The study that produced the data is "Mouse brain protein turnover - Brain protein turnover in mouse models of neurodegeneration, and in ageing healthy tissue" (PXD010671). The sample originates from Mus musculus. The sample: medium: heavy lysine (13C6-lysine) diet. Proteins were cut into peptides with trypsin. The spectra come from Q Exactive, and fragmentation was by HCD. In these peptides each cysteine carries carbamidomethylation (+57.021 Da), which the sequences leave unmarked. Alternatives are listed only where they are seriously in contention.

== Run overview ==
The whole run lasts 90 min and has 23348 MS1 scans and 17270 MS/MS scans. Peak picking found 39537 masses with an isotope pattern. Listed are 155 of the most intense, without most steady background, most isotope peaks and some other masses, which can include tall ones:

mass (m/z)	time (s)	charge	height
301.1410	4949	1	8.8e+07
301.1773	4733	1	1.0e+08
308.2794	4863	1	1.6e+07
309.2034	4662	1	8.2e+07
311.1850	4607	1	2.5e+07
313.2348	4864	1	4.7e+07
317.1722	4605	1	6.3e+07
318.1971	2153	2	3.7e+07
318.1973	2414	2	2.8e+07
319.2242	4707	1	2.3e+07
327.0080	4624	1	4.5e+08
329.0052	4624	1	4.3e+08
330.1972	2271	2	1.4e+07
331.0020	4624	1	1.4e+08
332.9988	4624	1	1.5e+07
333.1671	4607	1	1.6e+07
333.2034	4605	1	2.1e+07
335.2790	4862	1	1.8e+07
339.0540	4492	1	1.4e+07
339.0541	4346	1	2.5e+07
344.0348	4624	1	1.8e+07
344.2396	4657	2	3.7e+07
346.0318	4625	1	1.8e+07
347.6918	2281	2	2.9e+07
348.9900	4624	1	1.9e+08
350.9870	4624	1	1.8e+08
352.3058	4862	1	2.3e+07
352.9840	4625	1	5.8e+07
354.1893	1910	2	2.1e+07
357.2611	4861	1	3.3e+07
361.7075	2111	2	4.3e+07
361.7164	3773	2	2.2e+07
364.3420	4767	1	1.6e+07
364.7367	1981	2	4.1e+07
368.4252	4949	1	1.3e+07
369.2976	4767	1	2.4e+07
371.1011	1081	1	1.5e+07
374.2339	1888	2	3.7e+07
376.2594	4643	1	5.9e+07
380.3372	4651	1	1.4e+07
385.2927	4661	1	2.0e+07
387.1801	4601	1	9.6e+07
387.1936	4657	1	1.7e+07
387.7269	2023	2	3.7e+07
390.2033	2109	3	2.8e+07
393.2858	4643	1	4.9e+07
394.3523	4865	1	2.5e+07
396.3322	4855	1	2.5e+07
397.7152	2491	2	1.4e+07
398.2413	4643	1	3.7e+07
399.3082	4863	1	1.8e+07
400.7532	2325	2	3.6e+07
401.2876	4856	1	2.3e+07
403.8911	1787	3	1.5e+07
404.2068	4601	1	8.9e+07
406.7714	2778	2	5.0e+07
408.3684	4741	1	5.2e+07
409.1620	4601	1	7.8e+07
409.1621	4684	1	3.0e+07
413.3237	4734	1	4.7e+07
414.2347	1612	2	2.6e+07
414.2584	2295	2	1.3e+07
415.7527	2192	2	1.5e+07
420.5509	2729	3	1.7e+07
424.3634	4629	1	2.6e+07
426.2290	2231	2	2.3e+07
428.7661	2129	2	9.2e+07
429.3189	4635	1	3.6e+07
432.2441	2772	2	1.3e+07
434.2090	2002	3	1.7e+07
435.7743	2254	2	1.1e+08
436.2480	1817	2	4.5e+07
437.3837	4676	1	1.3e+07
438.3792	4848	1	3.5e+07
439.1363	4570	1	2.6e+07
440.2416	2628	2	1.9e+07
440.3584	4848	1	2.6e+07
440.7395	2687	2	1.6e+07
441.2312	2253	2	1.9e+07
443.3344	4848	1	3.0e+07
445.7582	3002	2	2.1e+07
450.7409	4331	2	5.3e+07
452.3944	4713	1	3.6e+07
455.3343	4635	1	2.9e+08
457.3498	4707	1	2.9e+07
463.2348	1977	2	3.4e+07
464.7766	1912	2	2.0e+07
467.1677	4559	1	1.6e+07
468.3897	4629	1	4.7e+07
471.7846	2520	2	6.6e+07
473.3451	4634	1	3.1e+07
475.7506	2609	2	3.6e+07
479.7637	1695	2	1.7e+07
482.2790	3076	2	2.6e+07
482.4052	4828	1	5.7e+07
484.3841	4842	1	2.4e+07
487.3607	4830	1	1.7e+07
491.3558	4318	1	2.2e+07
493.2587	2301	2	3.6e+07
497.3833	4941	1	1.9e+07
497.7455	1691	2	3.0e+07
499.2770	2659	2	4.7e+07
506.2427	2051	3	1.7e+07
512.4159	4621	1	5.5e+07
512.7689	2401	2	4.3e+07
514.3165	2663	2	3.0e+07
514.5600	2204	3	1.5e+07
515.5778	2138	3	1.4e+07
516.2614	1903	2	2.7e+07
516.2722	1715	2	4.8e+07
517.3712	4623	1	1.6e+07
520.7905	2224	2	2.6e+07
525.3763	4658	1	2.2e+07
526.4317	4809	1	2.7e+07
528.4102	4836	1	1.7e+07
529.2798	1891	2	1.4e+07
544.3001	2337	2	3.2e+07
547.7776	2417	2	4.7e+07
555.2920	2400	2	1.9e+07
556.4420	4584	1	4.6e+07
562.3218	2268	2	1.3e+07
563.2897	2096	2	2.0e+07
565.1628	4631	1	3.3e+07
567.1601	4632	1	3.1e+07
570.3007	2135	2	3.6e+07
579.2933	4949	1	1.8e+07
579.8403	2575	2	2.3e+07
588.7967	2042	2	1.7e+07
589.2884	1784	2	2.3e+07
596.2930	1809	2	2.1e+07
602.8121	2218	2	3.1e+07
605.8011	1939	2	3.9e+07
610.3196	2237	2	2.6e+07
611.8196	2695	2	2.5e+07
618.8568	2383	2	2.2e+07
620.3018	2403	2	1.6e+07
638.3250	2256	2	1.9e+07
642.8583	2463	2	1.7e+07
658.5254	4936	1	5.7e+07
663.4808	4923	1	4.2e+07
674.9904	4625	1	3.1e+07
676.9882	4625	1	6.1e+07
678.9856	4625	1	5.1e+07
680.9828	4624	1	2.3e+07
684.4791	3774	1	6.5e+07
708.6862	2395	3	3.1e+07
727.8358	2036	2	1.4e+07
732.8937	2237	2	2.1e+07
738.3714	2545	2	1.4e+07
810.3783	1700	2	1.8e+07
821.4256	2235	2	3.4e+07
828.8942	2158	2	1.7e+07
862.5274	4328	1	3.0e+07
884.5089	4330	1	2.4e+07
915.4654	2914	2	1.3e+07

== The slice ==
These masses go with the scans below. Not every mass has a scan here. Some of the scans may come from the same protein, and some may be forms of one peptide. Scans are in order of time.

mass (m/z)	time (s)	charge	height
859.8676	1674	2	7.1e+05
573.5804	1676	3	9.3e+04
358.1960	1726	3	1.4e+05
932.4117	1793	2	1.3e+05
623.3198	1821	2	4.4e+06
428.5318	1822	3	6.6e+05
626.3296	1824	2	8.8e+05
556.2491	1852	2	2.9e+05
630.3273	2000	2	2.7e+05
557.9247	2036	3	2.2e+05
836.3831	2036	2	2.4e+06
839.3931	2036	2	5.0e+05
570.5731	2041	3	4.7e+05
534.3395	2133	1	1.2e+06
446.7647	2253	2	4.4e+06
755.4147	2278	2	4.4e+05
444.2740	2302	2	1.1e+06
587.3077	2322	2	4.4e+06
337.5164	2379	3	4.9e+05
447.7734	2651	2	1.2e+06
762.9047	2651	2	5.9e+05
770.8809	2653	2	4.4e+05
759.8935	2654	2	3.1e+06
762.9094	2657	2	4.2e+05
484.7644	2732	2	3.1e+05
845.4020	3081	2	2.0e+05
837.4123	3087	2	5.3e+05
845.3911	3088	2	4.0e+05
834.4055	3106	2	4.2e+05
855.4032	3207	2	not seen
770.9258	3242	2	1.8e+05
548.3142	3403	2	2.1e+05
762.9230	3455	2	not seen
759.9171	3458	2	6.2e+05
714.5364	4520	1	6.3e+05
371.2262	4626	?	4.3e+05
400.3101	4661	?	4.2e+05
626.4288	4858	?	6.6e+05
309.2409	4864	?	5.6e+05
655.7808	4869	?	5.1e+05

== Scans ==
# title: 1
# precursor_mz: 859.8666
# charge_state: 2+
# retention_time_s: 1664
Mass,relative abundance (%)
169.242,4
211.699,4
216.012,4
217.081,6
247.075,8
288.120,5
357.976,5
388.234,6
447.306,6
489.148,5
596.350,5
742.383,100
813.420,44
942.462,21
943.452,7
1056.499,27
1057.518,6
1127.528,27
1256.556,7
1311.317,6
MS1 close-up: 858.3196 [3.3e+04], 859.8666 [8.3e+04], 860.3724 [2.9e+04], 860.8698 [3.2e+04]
Proposed peptide: MDESEANEAPAGEAAAR
Posterior probability: 0.90
What each peak is: 742.383: y8+ | 813.420: y9+ | 1127.528: y12+ | 1056.499: y11+ | 942.462: y10+ | 247.075: b2+ | 217.081: int ES | 388.234: y4+ | 288.120: int SEA

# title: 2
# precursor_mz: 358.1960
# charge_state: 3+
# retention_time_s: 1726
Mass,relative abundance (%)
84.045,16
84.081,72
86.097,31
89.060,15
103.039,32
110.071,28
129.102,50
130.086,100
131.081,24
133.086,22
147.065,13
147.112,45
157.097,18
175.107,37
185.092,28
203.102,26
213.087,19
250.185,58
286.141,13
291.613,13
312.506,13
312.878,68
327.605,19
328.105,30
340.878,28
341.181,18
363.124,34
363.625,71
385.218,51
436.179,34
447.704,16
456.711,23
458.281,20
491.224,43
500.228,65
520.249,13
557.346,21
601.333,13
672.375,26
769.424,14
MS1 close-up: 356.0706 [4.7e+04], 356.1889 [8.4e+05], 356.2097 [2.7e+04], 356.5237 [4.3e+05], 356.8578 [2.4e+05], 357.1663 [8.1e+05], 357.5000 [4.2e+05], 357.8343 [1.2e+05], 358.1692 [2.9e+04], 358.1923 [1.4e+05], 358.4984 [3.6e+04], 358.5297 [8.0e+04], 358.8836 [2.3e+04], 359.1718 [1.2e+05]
Proposed peptide: TTTPDVAHPK[Label:13C(6)]
Posterior probability: 0.99
What each peak is: 250.185: y2+ | 385.218: y7++ | 175.107: a2+ | 110.071: Imm-H | 185.092: b2-H2O+ | 672.375: y6+ | 203.102: b2+ | 557.346: y5+ | 458.281: y4+ | 769.424: y7+ | 520.249: int PDVAH | 286.141: b3-H2O+

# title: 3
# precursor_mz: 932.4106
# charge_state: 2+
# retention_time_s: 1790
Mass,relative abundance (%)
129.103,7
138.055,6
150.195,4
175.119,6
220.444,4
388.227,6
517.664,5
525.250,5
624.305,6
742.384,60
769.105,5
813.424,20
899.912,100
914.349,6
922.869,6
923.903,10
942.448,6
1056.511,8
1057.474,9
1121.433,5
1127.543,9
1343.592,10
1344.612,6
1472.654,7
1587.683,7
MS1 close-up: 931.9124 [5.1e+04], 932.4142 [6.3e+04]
Proposed peptide: KM[Oxidation]DESEANEAPAGEAAAR at M+1
Posterior probability: 0.99
What each peak is: 899.912: precursor-CH4SO++ | 742.384: y8+ | 813.424: y9+ | 1343.592: y14+ | 1127.543: y12+ | 1056.511: y11+ | 1587.683: y16+ | 1472.654: y15+ | 942.448: y10+ | 175.119: y1+ | 388.227: y4+ | 1121.433: b10+

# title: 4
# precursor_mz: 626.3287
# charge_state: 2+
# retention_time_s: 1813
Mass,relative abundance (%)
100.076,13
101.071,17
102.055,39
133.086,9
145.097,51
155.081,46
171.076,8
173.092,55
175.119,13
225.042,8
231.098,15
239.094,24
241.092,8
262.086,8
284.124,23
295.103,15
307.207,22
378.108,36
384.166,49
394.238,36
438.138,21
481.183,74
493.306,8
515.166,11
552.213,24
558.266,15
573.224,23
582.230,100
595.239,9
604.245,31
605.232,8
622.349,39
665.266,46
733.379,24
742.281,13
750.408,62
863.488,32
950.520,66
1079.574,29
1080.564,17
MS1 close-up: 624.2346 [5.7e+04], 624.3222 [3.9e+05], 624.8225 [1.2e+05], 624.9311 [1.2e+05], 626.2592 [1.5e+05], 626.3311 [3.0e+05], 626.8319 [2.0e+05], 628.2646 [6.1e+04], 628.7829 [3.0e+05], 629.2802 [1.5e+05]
Proposed peptide: ATESLQEVSGPK[Label:13C(6)]
Posterior probability: 0.99
What each peak is: 950.520: y9+ | 750.408: y7+ | 173.092: b2+ | 145.097: a2+ | 155.081: b2-H2O+ | 622.349: y6+ | 102.055: Imm-E | 394.238: y4+ | 863.488: y8+ | 1079.574: y10+ | 733.379: y7-NH3+ | 284.124: b3-H2O+ | 307.207: y3+ | 101.071: Imm-Q | 231.098: int TE | 493.306: y5+

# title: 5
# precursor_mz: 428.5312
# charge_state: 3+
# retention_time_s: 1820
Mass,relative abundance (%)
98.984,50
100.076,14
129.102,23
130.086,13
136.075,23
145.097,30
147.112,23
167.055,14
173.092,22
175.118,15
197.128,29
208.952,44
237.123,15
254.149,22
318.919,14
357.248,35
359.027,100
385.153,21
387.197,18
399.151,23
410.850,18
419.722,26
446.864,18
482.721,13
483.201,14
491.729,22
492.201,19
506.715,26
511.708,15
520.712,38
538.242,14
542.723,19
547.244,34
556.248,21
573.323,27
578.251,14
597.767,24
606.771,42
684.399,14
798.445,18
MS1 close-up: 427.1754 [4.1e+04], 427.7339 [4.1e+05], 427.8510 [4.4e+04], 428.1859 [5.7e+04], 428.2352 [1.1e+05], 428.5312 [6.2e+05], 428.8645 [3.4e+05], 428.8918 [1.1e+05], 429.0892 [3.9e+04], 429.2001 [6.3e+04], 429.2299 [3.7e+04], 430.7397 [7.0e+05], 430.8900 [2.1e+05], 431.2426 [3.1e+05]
Proposed peptide: ATESLQEVSGPK and a calcium ion in place of two protons (+37.947 Da), position not fixed by the fragments
Posterior probability: 0.35
Competing matches: other, 0.65
What each peak is: 606.771: y11++ | 547.244: y10-H2O++ | 145.097: a2+ | 597.767: y11-H2O++ | 129.102: y1-H2O+ | 147.112: y1+ | 173.092: b2+ | 491.729: y9++ | 556.248: y10++ | 130.086: y1-NH3+ | 482.721: y9-H2O++

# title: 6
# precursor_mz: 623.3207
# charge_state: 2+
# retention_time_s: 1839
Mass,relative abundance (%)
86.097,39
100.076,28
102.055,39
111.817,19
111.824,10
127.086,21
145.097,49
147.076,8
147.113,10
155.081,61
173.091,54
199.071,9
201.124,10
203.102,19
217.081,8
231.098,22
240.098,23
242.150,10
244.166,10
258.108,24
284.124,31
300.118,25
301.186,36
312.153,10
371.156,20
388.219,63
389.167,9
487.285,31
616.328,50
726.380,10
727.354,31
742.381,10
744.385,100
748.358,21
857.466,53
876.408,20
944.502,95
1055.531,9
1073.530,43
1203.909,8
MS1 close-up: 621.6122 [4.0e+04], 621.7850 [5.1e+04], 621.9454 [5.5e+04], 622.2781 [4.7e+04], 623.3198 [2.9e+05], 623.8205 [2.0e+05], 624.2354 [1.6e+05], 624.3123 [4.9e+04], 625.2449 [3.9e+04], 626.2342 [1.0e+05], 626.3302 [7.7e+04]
Compared with scan 4, the neutral mass is about 6.02 Da lighter. Recurring here: that scan's b2+. Shifted by that mass: scan 4's y3+ to 301.186, y4+ to 388.219, y5+ to 487.285, y6+ to 616.328, y7+ to 744.385.
Proposed peptide: ATESLQEVSGPK
Posterior probability: 0.99
What each peak is: 744.385: y7+ | 944.502: y9+ | 388.219: y4+ | 155.081: b2-H2O+ | 173.091: b2+ | 857.466: y8+ | 616.328: y6+ | 145.097: a2+ | 102.055: Imm-E | 86.097: Imm-L/I | 301.186: y3+ | 284.124: b3-H2O+ | 727.354: y7-NH3+ | 487.285: y5+ | 258.108: int QE | 240.098: int QE-H2O | 231.098: int TE | 371.156: b4-H2O+ | 203.102: int TE-CO | 147.113: y1+ | 242.150: int LQ | 201.124: int SL | 726.380: y7-H2O+ | 244.166: y2+ | 389.167: b4+ | 199.071: int ES-H2O | 1055.531: y10-H2O+ | 217.081: int ES

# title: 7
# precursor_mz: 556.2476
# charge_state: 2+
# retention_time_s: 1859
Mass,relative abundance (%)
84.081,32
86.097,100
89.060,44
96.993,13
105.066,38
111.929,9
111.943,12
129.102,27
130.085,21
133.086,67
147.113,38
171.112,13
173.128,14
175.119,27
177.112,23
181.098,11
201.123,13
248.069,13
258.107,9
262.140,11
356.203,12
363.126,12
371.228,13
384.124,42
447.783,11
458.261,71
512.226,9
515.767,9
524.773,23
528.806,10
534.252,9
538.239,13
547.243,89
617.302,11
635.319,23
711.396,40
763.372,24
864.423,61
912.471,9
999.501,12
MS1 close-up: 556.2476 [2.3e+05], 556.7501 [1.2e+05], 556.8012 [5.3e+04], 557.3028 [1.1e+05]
Proposed peptide: SCTQESMLR
Posterior probability: 0.80
Competing matches: other, 0.20
What each peak is: 86.097: Imm-L/I | 547.243: precursor-H2O++ | 864.423: y7+ | 175.119: y1+ | 763.372: y6+ | 635.319: y5+ | 248.069: b2+ | 617.302: y5-H2O+

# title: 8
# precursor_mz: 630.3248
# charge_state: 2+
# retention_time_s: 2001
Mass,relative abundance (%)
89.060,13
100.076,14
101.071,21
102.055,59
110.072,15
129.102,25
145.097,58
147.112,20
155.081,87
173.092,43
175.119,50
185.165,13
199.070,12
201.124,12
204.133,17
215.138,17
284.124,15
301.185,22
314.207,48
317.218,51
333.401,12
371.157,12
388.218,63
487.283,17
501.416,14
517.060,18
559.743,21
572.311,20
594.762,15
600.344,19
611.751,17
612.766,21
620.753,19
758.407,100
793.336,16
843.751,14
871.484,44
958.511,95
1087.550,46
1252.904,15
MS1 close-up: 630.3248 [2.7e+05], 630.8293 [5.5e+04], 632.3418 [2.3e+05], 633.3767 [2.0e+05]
Against scan 6, the neutral mass is about 14.01 Da heavier. The peaks in common include that scan's b2+, y1+, y3+, y4+ and y5+. Moved by the same mass: scan 6's y7+ to 758.407, y8+ to 871.484, y9+ to 958.511.
Proposed peptide: ATESLQE[Methyl]VSGPK
Posterior probability: 0.85
Competing matches: other, 0.15
What each peak is: 758.407: y7+ | 958.511: y9+ | 155.081: b2-H2O+ | 388.218: y4+ | 102.055: Imm-E | 145.097: a2+ | 1087.550: y10+ | 871.484: y8+ | 173.092: b2+ | 129.102: y1-H2O+ | 301.185: y3+ | 101.071: Imm-Q | 147.112: y1+ | 487.283: y5+ | 284.124: b3-H2O+ | 371.157: b4-H2O+ | 201.124: int SL

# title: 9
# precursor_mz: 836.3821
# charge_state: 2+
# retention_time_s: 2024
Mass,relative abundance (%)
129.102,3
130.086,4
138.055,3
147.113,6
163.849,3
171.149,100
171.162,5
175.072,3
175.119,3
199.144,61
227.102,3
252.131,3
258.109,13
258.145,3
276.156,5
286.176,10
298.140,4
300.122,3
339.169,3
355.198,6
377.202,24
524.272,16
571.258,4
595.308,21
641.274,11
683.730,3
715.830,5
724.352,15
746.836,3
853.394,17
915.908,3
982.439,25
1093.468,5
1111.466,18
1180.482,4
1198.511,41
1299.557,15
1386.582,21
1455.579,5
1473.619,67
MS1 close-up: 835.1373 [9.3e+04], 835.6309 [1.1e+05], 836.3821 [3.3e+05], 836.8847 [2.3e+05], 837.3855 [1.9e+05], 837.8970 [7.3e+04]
Proposed peptide: VVSSTSEEEEAFTEK
Posterior probability: 0.99
What each peak is: 171.149: a2+ | 1473.619: y13+ | 199.144: b2+ | 1198.511: y10+ | 982.439: y8+ | 377.202: y3+ | 595.308: y5+ | 1386.582: y12+ | 853.394: y7+ | 524.272: y4+ | 1299.557: y11+ | 724.352: y6+ | 641.274: y11-H2O++ | 286.176: b3+ | 147.113: y1+ | 355.198: b4-H2O+ | 276.156: y2+ | 1093.468: y9-H2O+ | 130.086: y1-NH3+ | 175.072: int SS | 258.145: y2-H2O+ | 129.102: y1-H2O+

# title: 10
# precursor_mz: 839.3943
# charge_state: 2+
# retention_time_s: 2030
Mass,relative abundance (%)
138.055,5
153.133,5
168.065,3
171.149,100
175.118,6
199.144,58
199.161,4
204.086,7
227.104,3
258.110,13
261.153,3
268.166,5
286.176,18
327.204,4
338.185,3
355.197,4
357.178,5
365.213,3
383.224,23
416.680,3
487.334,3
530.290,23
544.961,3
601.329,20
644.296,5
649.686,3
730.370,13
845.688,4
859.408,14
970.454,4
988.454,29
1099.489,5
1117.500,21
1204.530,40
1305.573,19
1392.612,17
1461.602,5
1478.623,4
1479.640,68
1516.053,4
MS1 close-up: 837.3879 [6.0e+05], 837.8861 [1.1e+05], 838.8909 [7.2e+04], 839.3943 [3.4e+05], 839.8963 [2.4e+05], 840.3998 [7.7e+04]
Compared with scan 9, this peptide measures about 6.02 Da heavier. Shared peaks include that scan's b2+ and b3+. Shifted by that mass: scan 9's y1+ to 153.133, y3+ to 383.224, y4+ to 530.290, y5+ to 601.329, y6+ to 730.370.
Proposed peptide: VVSSTSEEEEAFTEK[Label:13C(6)]
Posterior probability: 0.99
What each peak is: 171.149: a2+ | 1479.640: y13+ | 199.144: b2+ | 1204.530: y10+ | 988.454: y8+ | 383.224: y3+ | 530.290: y4+ | 1117.500: y9+ | 601.329: y5+ | 1305.573: y11+ | 286.176: b3+ | 1392.612: y12+ | 859.408: y7+ | 730.370: y6+ | 268.166: b3-H2O+ | 1099.489: y9-H2O+ | 153.133: y1+ | 355.197: b4-H2O+ | 365.213: y3-H2O+

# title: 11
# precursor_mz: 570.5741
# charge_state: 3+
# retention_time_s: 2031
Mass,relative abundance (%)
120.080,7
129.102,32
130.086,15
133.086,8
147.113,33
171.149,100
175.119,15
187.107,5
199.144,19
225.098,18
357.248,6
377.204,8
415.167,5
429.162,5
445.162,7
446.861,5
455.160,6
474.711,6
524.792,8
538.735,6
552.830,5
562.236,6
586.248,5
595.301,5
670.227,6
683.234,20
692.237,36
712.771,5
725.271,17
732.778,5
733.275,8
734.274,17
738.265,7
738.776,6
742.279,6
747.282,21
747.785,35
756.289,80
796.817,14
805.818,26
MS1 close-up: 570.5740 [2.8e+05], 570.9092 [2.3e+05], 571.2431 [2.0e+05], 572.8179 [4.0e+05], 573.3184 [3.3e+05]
Proposed peptide: VVSSTSEEEEAFTEK, carrying a calcium ion in place of two protons (+37.947 Da) at an undetermined site
Posterior probability: 0.40
Competing matches: other, 0.60
What each peak is: 171.149: a2+ | 756.289: y13++ | 747.785: y13-NH3++ | 147.113: y1+ | 129.102: y1-H2O+ | 805.818: y14++ | 747.282: y13-H2O++ | 199.144: b2+ | 130.086: y1-NH3+ | 796.817: y14-H2O++ | 377.204: y3+ | 120.080: Imm-F | 712.771: y12++ | 187.107: int VS | 595.301: y5+

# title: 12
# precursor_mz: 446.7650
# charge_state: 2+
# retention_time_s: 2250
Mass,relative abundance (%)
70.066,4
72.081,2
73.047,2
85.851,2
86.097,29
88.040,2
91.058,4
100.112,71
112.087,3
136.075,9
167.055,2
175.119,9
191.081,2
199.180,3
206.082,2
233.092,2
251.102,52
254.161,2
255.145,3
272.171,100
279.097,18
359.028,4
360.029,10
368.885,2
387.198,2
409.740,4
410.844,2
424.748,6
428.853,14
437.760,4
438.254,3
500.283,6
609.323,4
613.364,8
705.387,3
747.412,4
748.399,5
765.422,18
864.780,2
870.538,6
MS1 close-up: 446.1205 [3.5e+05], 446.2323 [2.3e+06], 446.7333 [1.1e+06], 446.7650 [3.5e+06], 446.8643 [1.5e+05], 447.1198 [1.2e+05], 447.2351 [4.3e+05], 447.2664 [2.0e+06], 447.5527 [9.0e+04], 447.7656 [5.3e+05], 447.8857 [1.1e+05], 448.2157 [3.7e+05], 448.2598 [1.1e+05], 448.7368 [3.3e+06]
Proposed peptide: RPPRNPR
Posterior probability: 0.70
Competing matches: other, 0.30
What each peak is: 272.171: y2+ | 175.119: y1+ | 437.760: precursor-H2O++ | 70.066: Imm-P | 438.254: precursor-NH3++ | 255.145: y2-NH3+ | 112.087: Imm-R-NH3 | 254.161: b2+

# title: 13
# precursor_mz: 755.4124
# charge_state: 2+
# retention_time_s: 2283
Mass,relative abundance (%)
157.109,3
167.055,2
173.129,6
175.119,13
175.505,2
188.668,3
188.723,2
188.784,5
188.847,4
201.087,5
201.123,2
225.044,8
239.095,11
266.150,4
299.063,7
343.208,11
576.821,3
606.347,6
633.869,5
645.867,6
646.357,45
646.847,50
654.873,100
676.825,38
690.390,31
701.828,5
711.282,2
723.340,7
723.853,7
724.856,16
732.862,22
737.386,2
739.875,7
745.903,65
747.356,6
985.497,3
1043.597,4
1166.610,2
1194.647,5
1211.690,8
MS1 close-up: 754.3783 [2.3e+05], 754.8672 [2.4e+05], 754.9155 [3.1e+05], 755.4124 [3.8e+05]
Proposed peptide: EAPPASTVSGIRPAR at M+1
Posterior probability: 0.90
What each peak is: 654.873: y13++ | 745.903: precursor-H2O++ | 646.357: y13-NH3++ | 690.390: y14++ | 175.119: y1+ | 343.208: y3+ | 1211.690: y12+ | 645.867: y13-H2O++ | 606.347: y12++ | 173.129: int TV-CO | 1194.647: y12-NH3+ | 201.087: b2+ | 1043.597: y10+ | 266.150: int APP | 157.109: y1-H2O+ | 1166.610: b12+ | 201.123: int TV

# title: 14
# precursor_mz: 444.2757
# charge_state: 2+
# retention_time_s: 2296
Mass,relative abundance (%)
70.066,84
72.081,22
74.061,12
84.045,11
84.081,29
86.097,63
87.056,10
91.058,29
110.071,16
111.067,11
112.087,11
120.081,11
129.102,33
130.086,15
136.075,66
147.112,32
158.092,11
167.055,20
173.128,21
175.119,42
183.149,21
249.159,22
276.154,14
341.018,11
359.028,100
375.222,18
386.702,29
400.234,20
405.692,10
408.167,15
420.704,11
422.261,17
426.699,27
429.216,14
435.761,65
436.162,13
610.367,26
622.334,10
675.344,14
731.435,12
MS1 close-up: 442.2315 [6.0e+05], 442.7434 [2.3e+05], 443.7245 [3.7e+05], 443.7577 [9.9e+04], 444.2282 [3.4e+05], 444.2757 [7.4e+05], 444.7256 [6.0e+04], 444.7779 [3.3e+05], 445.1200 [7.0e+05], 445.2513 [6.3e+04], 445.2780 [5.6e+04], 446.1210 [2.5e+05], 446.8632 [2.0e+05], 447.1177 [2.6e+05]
Proposed peptide: RLQITTR
Posterior probability: 0.90
What each peak is: 435.761: precursor-NH3++ | 86.097: Imm-L/I | 175.119: y1+ | 74.061: Imm-T | 731.435: y6+ | 112.087: Imm-R-NH3 | 84.045: Imm-Q-NH3 | 158.092: y1-NH3+

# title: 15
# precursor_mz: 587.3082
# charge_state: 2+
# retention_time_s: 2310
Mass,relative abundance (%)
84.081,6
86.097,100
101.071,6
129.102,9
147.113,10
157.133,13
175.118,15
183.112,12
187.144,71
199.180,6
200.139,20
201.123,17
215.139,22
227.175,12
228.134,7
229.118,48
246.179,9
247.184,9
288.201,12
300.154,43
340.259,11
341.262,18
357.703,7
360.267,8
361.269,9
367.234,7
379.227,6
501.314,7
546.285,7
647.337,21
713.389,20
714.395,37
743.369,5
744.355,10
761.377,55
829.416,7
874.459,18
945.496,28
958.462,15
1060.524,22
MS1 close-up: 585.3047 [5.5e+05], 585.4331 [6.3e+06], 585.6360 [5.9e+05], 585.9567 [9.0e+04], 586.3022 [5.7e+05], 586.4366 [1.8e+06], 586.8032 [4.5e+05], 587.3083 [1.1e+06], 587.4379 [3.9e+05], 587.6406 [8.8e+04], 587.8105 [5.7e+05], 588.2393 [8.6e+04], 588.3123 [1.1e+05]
Proposed peptide: IDALNTEELR
Posterior probability: 0.99
What each peak is: 86.097: Imm-L/I | 761.377: y6+ | 229.118: b2+ | 300.154: b3+ | 945.496: y8+ | 1060.524: y9+ | 647.337: y5+ | 200.139: int LN-CO | 874.459: y7+ | 201.123: a2+ | 175.118: y1+ | 288.201: y2+ | 744.355: y6-NH3+ | 228.134: int LN | 546.285: y4+ | 743.369: y6-H2O+

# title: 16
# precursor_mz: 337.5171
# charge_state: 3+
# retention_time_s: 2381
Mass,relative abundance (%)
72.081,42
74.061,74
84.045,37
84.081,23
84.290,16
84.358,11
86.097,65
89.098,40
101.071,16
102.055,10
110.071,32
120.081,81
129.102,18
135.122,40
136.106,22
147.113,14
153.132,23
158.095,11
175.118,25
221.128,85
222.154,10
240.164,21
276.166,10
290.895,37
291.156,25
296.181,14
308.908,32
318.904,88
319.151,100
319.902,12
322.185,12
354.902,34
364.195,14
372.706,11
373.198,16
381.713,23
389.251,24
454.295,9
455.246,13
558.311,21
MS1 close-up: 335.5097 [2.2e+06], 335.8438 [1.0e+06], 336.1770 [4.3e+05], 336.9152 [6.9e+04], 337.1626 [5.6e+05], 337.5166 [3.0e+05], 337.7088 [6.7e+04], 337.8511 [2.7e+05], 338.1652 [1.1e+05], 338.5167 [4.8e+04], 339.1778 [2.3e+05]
Proposed peptide: TFGNHTLSK[Label:13C(6)]
Posterior probability: 0.99
What each peak is: 221.128: a2+ | 120.081: Imm-F | 74.061: a1+ | 86.097: Imm-L/I | 135.122: y1-H2O+ | 110.071: Imm-H | 381.713: y7++ | 153.132: y1+ | 136.106: y1-NH3+ | 240.164: y2+ | 373.198: y7-NH3++ | 296.181: y5++ | 455.246: y8++ | 372.706: y7-H2O++ | 222.154: y2-H2O+ | 454.295: y4+

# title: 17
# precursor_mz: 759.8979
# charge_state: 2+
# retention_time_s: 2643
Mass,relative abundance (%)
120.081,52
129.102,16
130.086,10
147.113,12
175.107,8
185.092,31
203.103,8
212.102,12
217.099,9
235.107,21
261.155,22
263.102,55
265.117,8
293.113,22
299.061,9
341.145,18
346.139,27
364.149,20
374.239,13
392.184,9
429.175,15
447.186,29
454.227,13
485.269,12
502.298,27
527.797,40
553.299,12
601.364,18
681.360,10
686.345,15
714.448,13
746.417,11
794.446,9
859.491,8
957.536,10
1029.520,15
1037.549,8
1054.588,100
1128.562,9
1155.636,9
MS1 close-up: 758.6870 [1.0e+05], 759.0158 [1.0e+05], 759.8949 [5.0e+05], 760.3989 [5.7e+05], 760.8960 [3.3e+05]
Proposed peptide: FDTTPNELVQLNK
Posterior probability: 0.99
What each peak is: 1054.588: y9+ | 263.102: b2+ | 120.081: Imm-F | 527.797: y9++ | 185.092: int TT-H2O | 447.186: b4-H2O+ | 346.139: b3-H2O+ | 502.298: y4+ | 261.155: y2+ | 235.107: a2+ | 364.149: b3+ | 601.364: y5+ | 341.145: int PNE | 129.102: y1-H2O+ | 374.239: y3+ | 454.227: int PNEL | 714.448: y6+ | 212.102: int PN | 485.269: y4-NH3+ | 147.113: y1+ | 553.299: int PNELV | 130.086: y1-NH3+ | 957.536: y8+ | 1155.636: y10+ | 203.103: int TT | 175.107: int TT-CO

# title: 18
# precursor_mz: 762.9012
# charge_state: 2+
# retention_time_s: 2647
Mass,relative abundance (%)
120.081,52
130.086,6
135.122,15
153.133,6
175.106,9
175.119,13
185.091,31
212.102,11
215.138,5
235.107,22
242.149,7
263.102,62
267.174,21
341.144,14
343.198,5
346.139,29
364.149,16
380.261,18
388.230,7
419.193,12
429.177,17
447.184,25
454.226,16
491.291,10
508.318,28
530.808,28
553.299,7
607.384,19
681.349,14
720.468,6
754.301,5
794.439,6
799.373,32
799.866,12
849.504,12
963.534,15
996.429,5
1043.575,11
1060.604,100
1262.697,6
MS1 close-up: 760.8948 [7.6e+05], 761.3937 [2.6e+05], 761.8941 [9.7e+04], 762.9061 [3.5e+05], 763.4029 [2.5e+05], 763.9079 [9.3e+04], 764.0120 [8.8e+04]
Relative to scan 17, this peptide measures about 6.01 Da heavier. The peaks in common include scan 17's b2+ and b3+. Moved by the same mass, divided by the ion's charge: scan 17's y4+ to 508.318, y5+ to 607.384, y6+ to 720.468, y9+ to 1060.604, y9++ to 530.808.
Proposed peptide: FDTTPNELVQLNK[Label:13C(6)]
Posterior probability: 0.99
What each peak is: 1060.604: y9+ | 263.102: b2+ | 120.081: Imm-F | 346.139: b3-H2O+ | 530.808: y9++ | 508.318: y4+ | 447.184: b4-H2O+ | 235.107: a2+ | 267.174: y2+ | 607.384: y5+ | 380.261: y3+ | 454.226: int PNEL | 364.149: b3+ | 135.122: y1-H2O+ | 681.349: int PNELVQ | 341.144: int PNE | 849.504: y7+ | 212.102: int PN | 1043.575: y9-NH3+ | 491.291: y4-NH3+ | 553.299: int PNELV | 242.149: int QL | 720.468: y6+ | 1262.697: y11+ | 153.133: y1+

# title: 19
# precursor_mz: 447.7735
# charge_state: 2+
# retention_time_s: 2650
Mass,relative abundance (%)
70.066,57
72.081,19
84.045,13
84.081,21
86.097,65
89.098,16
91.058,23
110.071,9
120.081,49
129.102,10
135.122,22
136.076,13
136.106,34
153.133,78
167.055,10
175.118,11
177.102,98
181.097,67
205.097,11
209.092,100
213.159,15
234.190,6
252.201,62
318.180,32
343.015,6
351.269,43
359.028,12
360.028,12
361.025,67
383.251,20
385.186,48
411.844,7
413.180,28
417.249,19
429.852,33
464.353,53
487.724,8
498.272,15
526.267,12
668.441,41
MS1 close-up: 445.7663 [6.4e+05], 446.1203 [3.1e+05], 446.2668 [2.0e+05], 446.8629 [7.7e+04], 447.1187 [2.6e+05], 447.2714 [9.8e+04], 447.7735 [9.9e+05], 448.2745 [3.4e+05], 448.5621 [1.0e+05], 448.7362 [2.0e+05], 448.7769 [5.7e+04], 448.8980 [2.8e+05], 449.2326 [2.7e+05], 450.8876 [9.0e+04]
Proposed peptide: EPGFIVVK[Label:13C(6)]
Posterior probability: 0.99
What each peak is: 209.092: b2-H2O+ | 177.102: int GF-CO | 153.133: y1+ | 86.097: Imm-L/I | 252.201: y2+ | 70.066: Imm-P | 464.353: y4+ | 120.081: Imm-F | 351.269: y3+ | 668.441: y6+ | 136.106: y1-NH3+ | 318.180: int GFI | 413.180: b4-H2O+ | 135.122: y1-H2O+ | 383.251: y7++ | 72.081: Imm-V | 417.249: int GFIV | 213.159: int IV | 84.045: Imm-E-H2O | 526.267: b5-H2O+ | 205.097: int GF | 234.190: y2-H2O+

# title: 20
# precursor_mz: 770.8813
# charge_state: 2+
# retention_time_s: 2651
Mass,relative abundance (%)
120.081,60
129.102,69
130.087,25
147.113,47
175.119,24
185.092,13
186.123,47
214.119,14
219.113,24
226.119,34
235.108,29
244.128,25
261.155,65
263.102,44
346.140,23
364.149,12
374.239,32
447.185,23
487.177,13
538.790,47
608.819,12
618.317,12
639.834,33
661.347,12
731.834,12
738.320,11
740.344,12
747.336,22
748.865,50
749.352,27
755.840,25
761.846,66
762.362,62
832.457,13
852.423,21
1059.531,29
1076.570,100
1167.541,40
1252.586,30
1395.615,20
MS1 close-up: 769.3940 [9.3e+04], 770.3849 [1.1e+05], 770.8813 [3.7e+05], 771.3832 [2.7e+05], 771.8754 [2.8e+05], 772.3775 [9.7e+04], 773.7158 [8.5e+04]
Compared with scan 17, the neutral mass is about 21.97 Da heavier. Recurring here: that scan's b2+, b3+, y1+, y2+ and y3+. Shifted by that mass, divided by the ion's charge: scan 17's y9+ to 1076.570, y9++ to 538.790.
Proposed peptide: FDTTPNELVQLNK with a sodium ion in place of a proton (+21.982 Da); the site is not settled
Posterior probability: 0.90
What each peak is: 1076.570: y9+ | 129.102: y1-H2O+ | 261.155: y2+ | 762.362: precursor-NH3++ | 120.081: Imm-F | 147.113: y1+ | 538.790: y9++ | 263.102: b2+ | 639.834: y11++ | 374.239: y3+ | 235.108: a2+ | 130.087: y1-NH3+ | 244.128: y2-NH3+ | 346.140: b3-H2O+ | 447.185: b4-H2O+ | 364.149: b3+

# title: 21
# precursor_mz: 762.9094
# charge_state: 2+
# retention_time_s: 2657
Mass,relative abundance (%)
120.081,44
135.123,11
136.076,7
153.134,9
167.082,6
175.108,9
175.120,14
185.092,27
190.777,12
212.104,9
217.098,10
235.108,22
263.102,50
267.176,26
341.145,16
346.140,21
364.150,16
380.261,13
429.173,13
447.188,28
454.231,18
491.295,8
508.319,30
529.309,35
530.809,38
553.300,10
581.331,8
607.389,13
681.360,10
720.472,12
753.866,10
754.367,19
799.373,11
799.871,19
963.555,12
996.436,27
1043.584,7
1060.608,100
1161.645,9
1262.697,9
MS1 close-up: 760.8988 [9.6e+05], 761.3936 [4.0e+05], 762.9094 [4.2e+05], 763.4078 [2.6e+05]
Same precursor as scan 18 and at about the same time. Recurring here: scan 18's y2+, y3+, y4+, y5+, y6+, y9+, y9++ and y11+.
Proposed peptide: FDTTPNELVQLNK[Label:13C(6)]
Posterior probability: 0.99
What each peak is: 1060.608: y9+ | 263.102: b2+ | 120.081: Imm-F | 530.809: y9++ | 508.319: y4+ | 447.188: b4-H2O+ | 267.176: y2+ | 235.108: a2+ | 346.140: b3-H2O+ | 454.231: int PNEL | 341.145: int PNE | 364.150: b3+ | 607.389: y5+ | 380.261: y3+ | 963.555: y8+ | 720.472: y6+ | 135.123: y1-H2O+ | 681.360: int PNELVQ | 553.300: int PNELV | 1262.697: y11+ | 212.104: int PN | 1161.645: y10+ | 153.134: y1+ | 491.295: y4-NH3+ | 581.331: y10++ | 1043.584: y9-NH3+

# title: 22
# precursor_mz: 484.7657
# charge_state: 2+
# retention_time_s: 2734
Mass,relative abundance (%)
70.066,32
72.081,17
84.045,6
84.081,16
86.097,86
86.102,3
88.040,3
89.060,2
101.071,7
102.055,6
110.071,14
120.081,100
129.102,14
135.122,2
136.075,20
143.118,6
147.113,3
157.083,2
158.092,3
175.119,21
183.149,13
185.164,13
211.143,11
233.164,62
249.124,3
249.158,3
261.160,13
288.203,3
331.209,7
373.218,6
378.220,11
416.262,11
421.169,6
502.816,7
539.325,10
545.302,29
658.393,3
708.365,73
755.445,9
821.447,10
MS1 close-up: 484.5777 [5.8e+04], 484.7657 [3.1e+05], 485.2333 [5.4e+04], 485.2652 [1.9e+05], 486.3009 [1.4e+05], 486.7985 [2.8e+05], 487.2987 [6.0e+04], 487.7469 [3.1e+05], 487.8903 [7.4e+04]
Proposed peptide: FLYEQIR
Posterior probability: 0.99
What each peak is: 120.081: Imm-F | 86.097: Imm-L/I | 708.365: y5+ | 233.164: a2+ | 545.302: y4+ | 175.119: y1+ | 136.075: Imm-Y | 261.160: b2+ | 416.262: y3+ | 821.447: y6+ | 101.071: Imm-Q | 84.045: Imm-E-H2O | 421.169: int YEQ | 102.055: Imm-E | 288.203: y2+ | 158.092: y1-NH3+

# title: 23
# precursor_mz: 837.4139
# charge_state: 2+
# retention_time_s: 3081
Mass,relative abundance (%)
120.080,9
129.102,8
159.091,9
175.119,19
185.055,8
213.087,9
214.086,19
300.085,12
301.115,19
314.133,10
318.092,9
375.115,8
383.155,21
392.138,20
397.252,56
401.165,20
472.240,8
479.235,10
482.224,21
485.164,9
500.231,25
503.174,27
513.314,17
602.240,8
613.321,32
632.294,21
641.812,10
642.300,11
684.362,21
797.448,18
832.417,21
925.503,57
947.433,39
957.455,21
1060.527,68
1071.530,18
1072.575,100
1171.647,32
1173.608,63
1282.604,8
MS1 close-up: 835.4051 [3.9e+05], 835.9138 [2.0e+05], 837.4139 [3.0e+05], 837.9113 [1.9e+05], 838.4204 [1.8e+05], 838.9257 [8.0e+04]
Proposed peptide: DSDGQVFGALASEPFK[Label:13C(6)]
Posterior probability: 0.99
What each peak is: 1072.575: y10+ | 925.503: y9+ | 397.252: y3+ | 1171.647: y11+ | 613.321: y5+ | 503.174: b5+ | 684.362: y6+ | 301.115: int DGQ | 797.448: y7+ | 300.085: b3-H2O+ | 314.133: int SEP | 120.080: Imm-F | 485.164: b5-H2O+ | 318.092: b3+ | 602.240: b6+ | 375.115: b4+ | 185.055: b2-H2O+

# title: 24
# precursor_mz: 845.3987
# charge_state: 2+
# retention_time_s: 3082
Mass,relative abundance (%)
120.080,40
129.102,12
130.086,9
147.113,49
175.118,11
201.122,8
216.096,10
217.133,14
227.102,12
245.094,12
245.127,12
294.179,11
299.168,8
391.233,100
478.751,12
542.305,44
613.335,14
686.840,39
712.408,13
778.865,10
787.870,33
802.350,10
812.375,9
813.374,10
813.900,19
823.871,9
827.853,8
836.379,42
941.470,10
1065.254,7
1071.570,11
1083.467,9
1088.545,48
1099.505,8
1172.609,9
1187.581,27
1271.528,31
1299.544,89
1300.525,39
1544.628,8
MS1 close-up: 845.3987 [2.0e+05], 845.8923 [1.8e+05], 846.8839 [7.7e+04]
Proposed peptide: DSDGQVFGALASEPFK with a sodium ion in place of a proton (+21.982 Da); the site is not settled
Posterior probability: 0.40
Competing matches: other, 0.60
What each peak is: 391.233: y3+ | 1299.544: b13+ | 147.113: y1+ | 1088.545: y10+ | 836.379: precursor-H2O++ | 120.080: Imm-F | 686.840: y13++ | 787.870: y15++ | 217.133: int PF-CO | 245.127: int PF | 129.102: y1-H2O+ | 294.179: y2+ | 778.865: y15-H2O++ | 941.470: y9+ | 130.086: y1-NH3+

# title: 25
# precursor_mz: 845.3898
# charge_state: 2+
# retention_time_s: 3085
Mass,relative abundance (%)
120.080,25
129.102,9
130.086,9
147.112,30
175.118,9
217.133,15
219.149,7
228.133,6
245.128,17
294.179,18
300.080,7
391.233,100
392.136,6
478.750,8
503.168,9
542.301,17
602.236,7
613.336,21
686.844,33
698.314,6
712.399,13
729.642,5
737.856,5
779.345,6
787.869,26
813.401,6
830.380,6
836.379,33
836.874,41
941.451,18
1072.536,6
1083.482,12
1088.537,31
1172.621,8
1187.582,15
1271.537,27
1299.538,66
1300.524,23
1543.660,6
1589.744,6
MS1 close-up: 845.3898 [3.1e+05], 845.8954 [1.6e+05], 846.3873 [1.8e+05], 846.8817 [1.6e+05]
Compared with scan 23, the neutral mass is about 15.95 Da heavier. Recurring here: scan 23's b5+ and b6+. Shifted by that mass: scan 23's y7+ to 813.401, y9+ to 941.451, y10+ to 1088.537, y11+ to 1187.582.
Proposed peptide: DSDGQVFGALASEPFK + a sodium ion in place of a proton (+21.982 Da) (site open)
Posterior probability: 0.90
What each peak is: 391.233: y3+ | 1299.538: b13+ | 836.874: precursor-NH3++ | 686.844: y13++ | 836.379: precursor-H2O++ | 1088.537: y10+ | 147.112: y1+ | 1271.537: a13+ | 787.869: y15++ | 120.080: Imm-F | 294.179: y2+ | 941.451: y9+ | 245.128: int PF | 1187.582: y11+ | 217.133: int PF-CO | 129.102: y1-H2O+ | 503.168: b5+ | 130.086: y1-NH3+ | 300.080: b3-H2O+ | 602.236: b6+ | 228.133: int QV | 779.345: y15-NH3++ | 1543.660: b15+ | 813.401: y7+

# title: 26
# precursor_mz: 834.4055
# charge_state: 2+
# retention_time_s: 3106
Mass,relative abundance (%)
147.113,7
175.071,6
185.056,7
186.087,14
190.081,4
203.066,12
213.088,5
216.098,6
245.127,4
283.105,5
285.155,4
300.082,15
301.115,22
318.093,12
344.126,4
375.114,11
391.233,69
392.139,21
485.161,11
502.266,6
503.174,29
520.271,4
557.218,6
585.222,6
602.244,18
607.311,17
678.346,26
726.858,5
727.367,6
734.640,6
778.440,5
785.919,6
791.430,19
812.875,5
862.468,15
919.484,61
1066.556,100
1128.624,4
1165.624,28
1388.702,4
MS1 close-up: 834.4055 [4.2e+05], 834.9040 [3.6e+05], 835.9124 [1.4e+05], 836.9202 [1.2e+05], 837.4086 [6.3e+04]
Compared with scan 23, this peptide measures about 6.02 Da lighter. The peaks in common include scan 23's b3+, b4+, b5+ and b6+. Moved by the same mass: that scan's y3+ to 391.233, y5+ to 607.311, y6+ to 678.346, y7+ to 791.430, y9+ to 919.484.
Proposed peptide: DSDGQVFGALASEPFK
Posterior probability: 0.99
What each peak is: 1066.556: y10+ | 391.233: y3+ | 919.484: y9+ | 503.174: b5+ | 1165.624: y11+ | 678.346: y6+ | 301.115: int DGQ | 791.430: y7+ | 602.244: b6+ | 607.311: y5+ | 300.082: b3-H2O+ | 862.468: y8+ | 186.087: int GQ | 203.066: b2+ | 318.093: b3+ | 485.161: b5-H2O+ | 375.114: b4+ | 185.056: b2-H2O+ | 147.113: y1+ | 502.266: y4-H2O+ | 175.071: a2+ | 520.271: y4+ | 285.155: int GQV | 245.127: int PF

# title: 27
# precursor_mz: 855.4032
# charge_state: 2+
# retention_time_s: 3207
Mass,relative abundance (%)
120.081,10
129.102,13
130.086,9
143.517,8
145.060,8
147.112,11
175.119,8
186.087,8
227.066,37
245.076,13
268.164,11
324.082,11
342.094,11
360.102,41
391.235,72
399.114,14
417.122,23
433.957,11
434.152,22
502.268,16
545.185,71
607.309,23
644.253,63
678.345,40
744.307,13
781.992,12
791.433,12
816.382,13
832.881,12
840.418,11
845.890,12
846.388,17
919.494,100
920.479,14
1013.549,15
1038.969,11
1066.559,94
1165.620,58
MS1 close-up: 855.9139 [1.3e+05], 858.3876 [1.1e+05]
Compared with scan 26, this peptide measures about 42.00 Da heavier. Shared peaks include scan 26's y1+, y3+, y5+, y6+, y7+, y9+, y10+ and y11+. Moved by the same mass: that scan's b6+ to 644.253.
Proposed peptide: [Acetyl]-DSDGQVFGALASEPFK
Posterior probability: 0.90
What each peak is: 919.494: y9+ | 1066.559: y10+ | 391.235: y3+ | 545.185: b5+ | 644.253: b6+ | 1165.620: y11+ | 360.102: b3+ | 678.345: y6+ | 227.066: b2-H2O+ | 417.122: b4+ | 607.309: y5+ | 846.388: precursor-H2O++ | 502.268: y4-H2O+ | 399.114: b4-H2O+ | 245.076: b2+ | 129.102: y1-H2O+ | 791.433: y7+ | 147.112: y1+ | 342.094: b3-H2O+ | 120.081: Imm-F | 130.086: y1-NH3+ | 186.087: int GQ

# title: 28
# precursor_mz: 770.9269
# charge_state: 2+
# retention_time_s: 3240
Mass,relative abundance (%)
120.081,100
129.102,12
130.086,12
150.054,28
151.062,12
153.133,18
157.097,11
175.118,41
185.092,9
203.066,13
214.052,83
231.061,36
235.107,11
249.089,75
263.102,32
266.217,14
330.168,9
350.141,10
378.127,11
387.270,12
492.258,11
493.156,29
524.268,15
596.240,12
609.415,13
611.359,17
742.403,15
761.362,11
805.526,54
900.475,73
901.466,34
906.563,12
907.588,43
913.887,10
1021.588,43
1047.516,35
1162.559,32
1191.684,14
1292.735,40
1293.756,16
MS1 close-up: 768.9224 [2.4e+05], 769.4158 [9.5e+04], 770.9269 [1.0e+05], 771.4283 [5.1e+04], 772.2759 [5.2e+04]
Proposed peptide: TM[Oxidation]TGLDTPVLMVIK[Label:13C(6)]
Posterior probability: 0.99
What each peak is: 249.089: b2+ | 805.526: y7+ | 1021.588: y9+ | 1292.735: y12+ | 153.133: y1+ | 266.217: y2+ | 609.415: y5+ | 906.563: y8+ | 350.141: b3+ | 185.092: b2-CH4SO+

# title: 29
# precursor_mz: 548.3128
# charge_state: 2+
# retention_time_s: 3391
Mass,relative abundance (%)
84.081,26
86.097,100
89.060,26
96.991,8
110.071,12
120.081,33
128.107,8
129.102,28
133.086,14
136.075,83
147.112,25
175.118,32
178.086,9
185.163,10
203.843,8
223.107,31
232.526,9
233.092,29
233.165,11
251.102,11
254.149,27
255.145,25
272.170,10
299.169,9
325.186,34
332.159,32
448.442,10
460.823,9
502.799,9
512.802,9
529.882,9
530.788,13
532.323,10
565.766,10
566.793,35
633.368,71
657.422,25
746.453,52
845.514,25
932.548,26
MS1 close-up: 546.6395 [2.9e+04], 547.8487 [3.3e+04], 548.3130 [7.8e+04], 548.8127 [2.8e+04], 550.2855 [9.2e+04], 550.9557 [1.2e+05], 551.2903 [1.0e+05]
Proposed peptide: YSVLTFLPR
Posterior probability: 0.99
What each peak is: 86.097: Imm-L/I | 136.075: Imm-Y | 633.368: y5+ | 746.453: y6+ | 120.081: Imm-F | 332.159: b3-H2O+ | 175.118: y1+ | 223.107: a2+ | 233.092: b2-H2O+ | 932.548: y8+ | 845.514: y7+ | 255.145: y2-NH3+ | 251.102: b2+ | 532.323: y4+ | 272.170: y2+

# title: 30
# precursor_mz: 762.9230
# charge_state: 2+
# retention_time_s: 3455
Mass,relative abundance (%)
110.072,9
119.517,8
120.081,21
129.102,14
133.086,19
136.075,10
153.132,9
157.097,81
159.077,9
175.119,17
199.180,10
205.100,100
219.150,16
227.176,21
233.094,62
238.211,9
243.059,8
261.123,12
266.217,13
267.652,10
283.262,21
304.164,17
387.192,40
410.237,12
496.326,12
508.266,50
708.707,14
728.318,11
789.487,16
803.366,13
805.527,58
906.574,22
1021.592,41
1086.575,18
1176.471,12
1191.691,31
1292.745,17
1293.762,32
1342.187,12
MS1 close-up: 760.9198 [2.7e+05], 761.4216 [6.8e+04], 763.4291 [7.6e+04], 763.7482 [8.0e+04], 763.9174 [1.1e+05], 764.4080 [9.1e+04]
Compared with scan 28, the neutral mass is about 16.01 Da lighter. Recurring here: scan 28's y1+, y2+, y7+, y8+, y9+ and y12+.
Proposed peptide: TMTGLDTPVLMVIK[Label:13C(6)]
Posterior probability: 0.99
What each peak is: 205.100: a2+ | 233.094: b2+ | 805.527: y7+ | 1021.592: y9+ | 1191.691: y11+ | 906.574: y8+ | 1292.745: y12+ | 266.217: y2+ | 496.326: y4+ | 159.077: int TG | 153.132: y1+

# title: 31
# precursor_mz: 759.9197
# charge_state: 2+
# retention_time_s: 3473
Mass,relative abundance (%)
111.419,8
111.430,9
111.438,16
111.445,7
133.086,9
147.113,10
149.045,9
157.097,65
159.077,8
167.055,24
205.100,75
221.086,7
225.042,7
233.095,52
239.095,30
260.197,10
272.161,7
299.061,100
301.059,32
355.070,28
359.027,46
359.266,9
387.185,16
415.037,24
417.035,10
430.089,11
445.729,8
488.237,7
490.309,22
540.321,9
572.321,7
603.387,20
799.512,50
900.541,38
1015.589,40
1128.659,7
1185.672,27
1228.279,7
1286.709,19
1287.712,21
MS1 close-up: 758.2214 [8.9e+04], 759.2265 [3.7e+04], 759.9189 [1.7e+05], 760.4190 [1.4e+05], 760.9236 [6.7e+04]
Relative to scan 30, this peptide measures about 6.01 Da lighter. Recurring here: scan 30's b2+. Shifted by that mass: that scan's y4+ to 490.309, y7+ to 799.512, y9+ to 1015.589, y11+ to 1185.672.
Proposed peptide: TMTGLDTPVLMVIK
Posterior probability: 0.99
What each peak is: 205.100: a2+ | 233.095: b2+ | 799.512: y7+ | 1015.589: y9+ | 900.541: y8+ | 1185.672: y11+ | 490.309: y4+ | 603.387: y5+ | 387.185: int TGLD | 147.113: y1+ | 260.197: y2+ | 540.321: int PVLMV | 359.266: y3+ | 1128.659: y10+ | 272.161: int TGL

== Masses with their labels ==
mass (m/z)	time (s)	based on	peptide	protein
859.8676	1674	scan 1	MDESEANEAPAGEAAAR	Oxr1
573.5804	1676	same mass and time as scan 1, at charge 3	MDESEANEAPAGEAAAR	Oxr1
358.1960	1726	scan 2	TTTPDVAHPK[Label:13C(6)]	Oxr1
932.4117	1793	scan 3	KM[Oxidation]DESEANEAPAGEAAAR at M+1	Oxr1
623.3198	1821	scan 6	ATESLQEVSGPK	Oxr1
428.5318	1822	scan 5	ATESLQEVSGPK + a calcium ion in place of two protons (+37.947 Da) (site open) (only a guess)	Oxr1, if the peptide is right
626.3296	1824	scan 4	ATESLQEVSGPK[Label:13C(6)]	Oxr1
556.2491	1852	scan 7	SCTQESMLR (uncertain)	Atp8a2, if the peptide is right
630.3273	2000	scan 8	ATESLQE[Methyl]VSGPK	Oxr1
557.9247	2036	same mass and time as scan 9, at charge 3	VVSSTSEEEEAFTEK	Oxr1
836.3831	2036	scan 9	VVSSTSEEEEAFTEK	Oxr1
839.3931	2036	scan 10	VVSSTSEEEEAFTEK[Label:13C(6)]	Oxr1
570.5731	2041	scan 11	VVSSTSEEEEAFTEK plus a calcium ion in place of two protons (+37.947 Da), site not determined (only a guess)	Oxr1, if the peptide is right
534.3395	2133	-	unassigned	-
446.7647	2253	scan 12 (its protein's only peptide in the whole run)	RPPRNPR (uncertain)	Uncharacterized protein (Q3U4V6), if the peptide is right (rests on one peptide)
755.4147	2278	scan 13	EAPPASTVSGIRPAR at M+1	Oxr1
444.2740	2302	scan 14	RLQITTR	Oxr1
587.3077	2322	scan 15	IDALNTEELR	Oxr1
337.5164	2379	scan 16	TFGNHTLSK[Label:13C(6)]	Oxr1
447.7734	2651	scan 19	EPGFIVVK[Label:13C(6)]	Oxr1
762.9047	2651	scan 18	FDTTPNELVQLNK[Label:13C(6)]	Oxr1
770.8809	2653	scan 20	FDTTPNELVQLNK, carrying a sodium ion in place of a proton (+21.982 Da) at an undetermined site	Oxr1
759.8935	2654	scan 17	FDTTPNELVQLNK	Oxr1
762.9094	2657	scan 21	FDTTPNELVQLNK[Label:13C(6)]	Oxr1
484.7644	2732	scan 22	FLYEQIR	Atp8a2
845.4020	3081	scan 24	DSDGQVFGALASEPFK + a sodium ion in place of a proton (+21.982 Da) (site open) (only a guess)	Oxr1, if the peptide is right
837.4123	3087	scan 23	DSDGQVFGALASEPFK[Label:13C(6)]	Oxr1
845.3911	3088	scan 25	DSDGQVFGALASEPFK and a sodium ion in place of a proton (+21.982 Da), position not fixed by the fragments	Oxr1
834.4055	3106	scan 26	DSDGQVFGALASEPFK	Oxr1
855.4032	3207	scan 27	[Acetyl]-DSDGQVFGALASEPFK	Oxr1
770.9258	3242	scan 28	TM[Oxidation]TGLDTPVLMVIK[Label:13C(6)]	Oxr1
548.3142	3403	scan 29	YSVLTFLPR	Atp8a2
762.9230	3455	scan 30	TMTGLDTPVLMVIK[Label:13C(6)]	Oxr1
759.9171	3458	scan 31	TMTGLDTPVLMVIK	Oxr1
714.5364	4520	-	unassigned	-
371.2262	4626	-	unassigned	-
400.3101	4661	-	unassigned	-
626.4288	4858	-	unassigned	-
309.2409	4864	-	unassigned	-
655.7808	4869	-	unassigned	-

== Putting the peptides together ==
- Scans 1, 2, 3, 4, 6, 8, 9, 10, 13, 14, 15, 16, 17, 18, 19, 20, 21, 23, 25, 26, 27, 28, 30 and 31: 13 peptides of Oxidation resistance protein 1 (Oxr1, Q4KMM3). These scans cover residues 115-127, 174-213, 420-431, 617-642, 656-665, 670-676, 747-776 and 843-851 of its 866 residues. Scans 5, 11 and 24 may belong here too.
- Scans 22 and 29: 2 peptides of Phospholipid-transporting ATPase IB (Atp8a2, P98200). These scans cover residues 38-53 of its 1148 residues. Scan 7 may belong here too.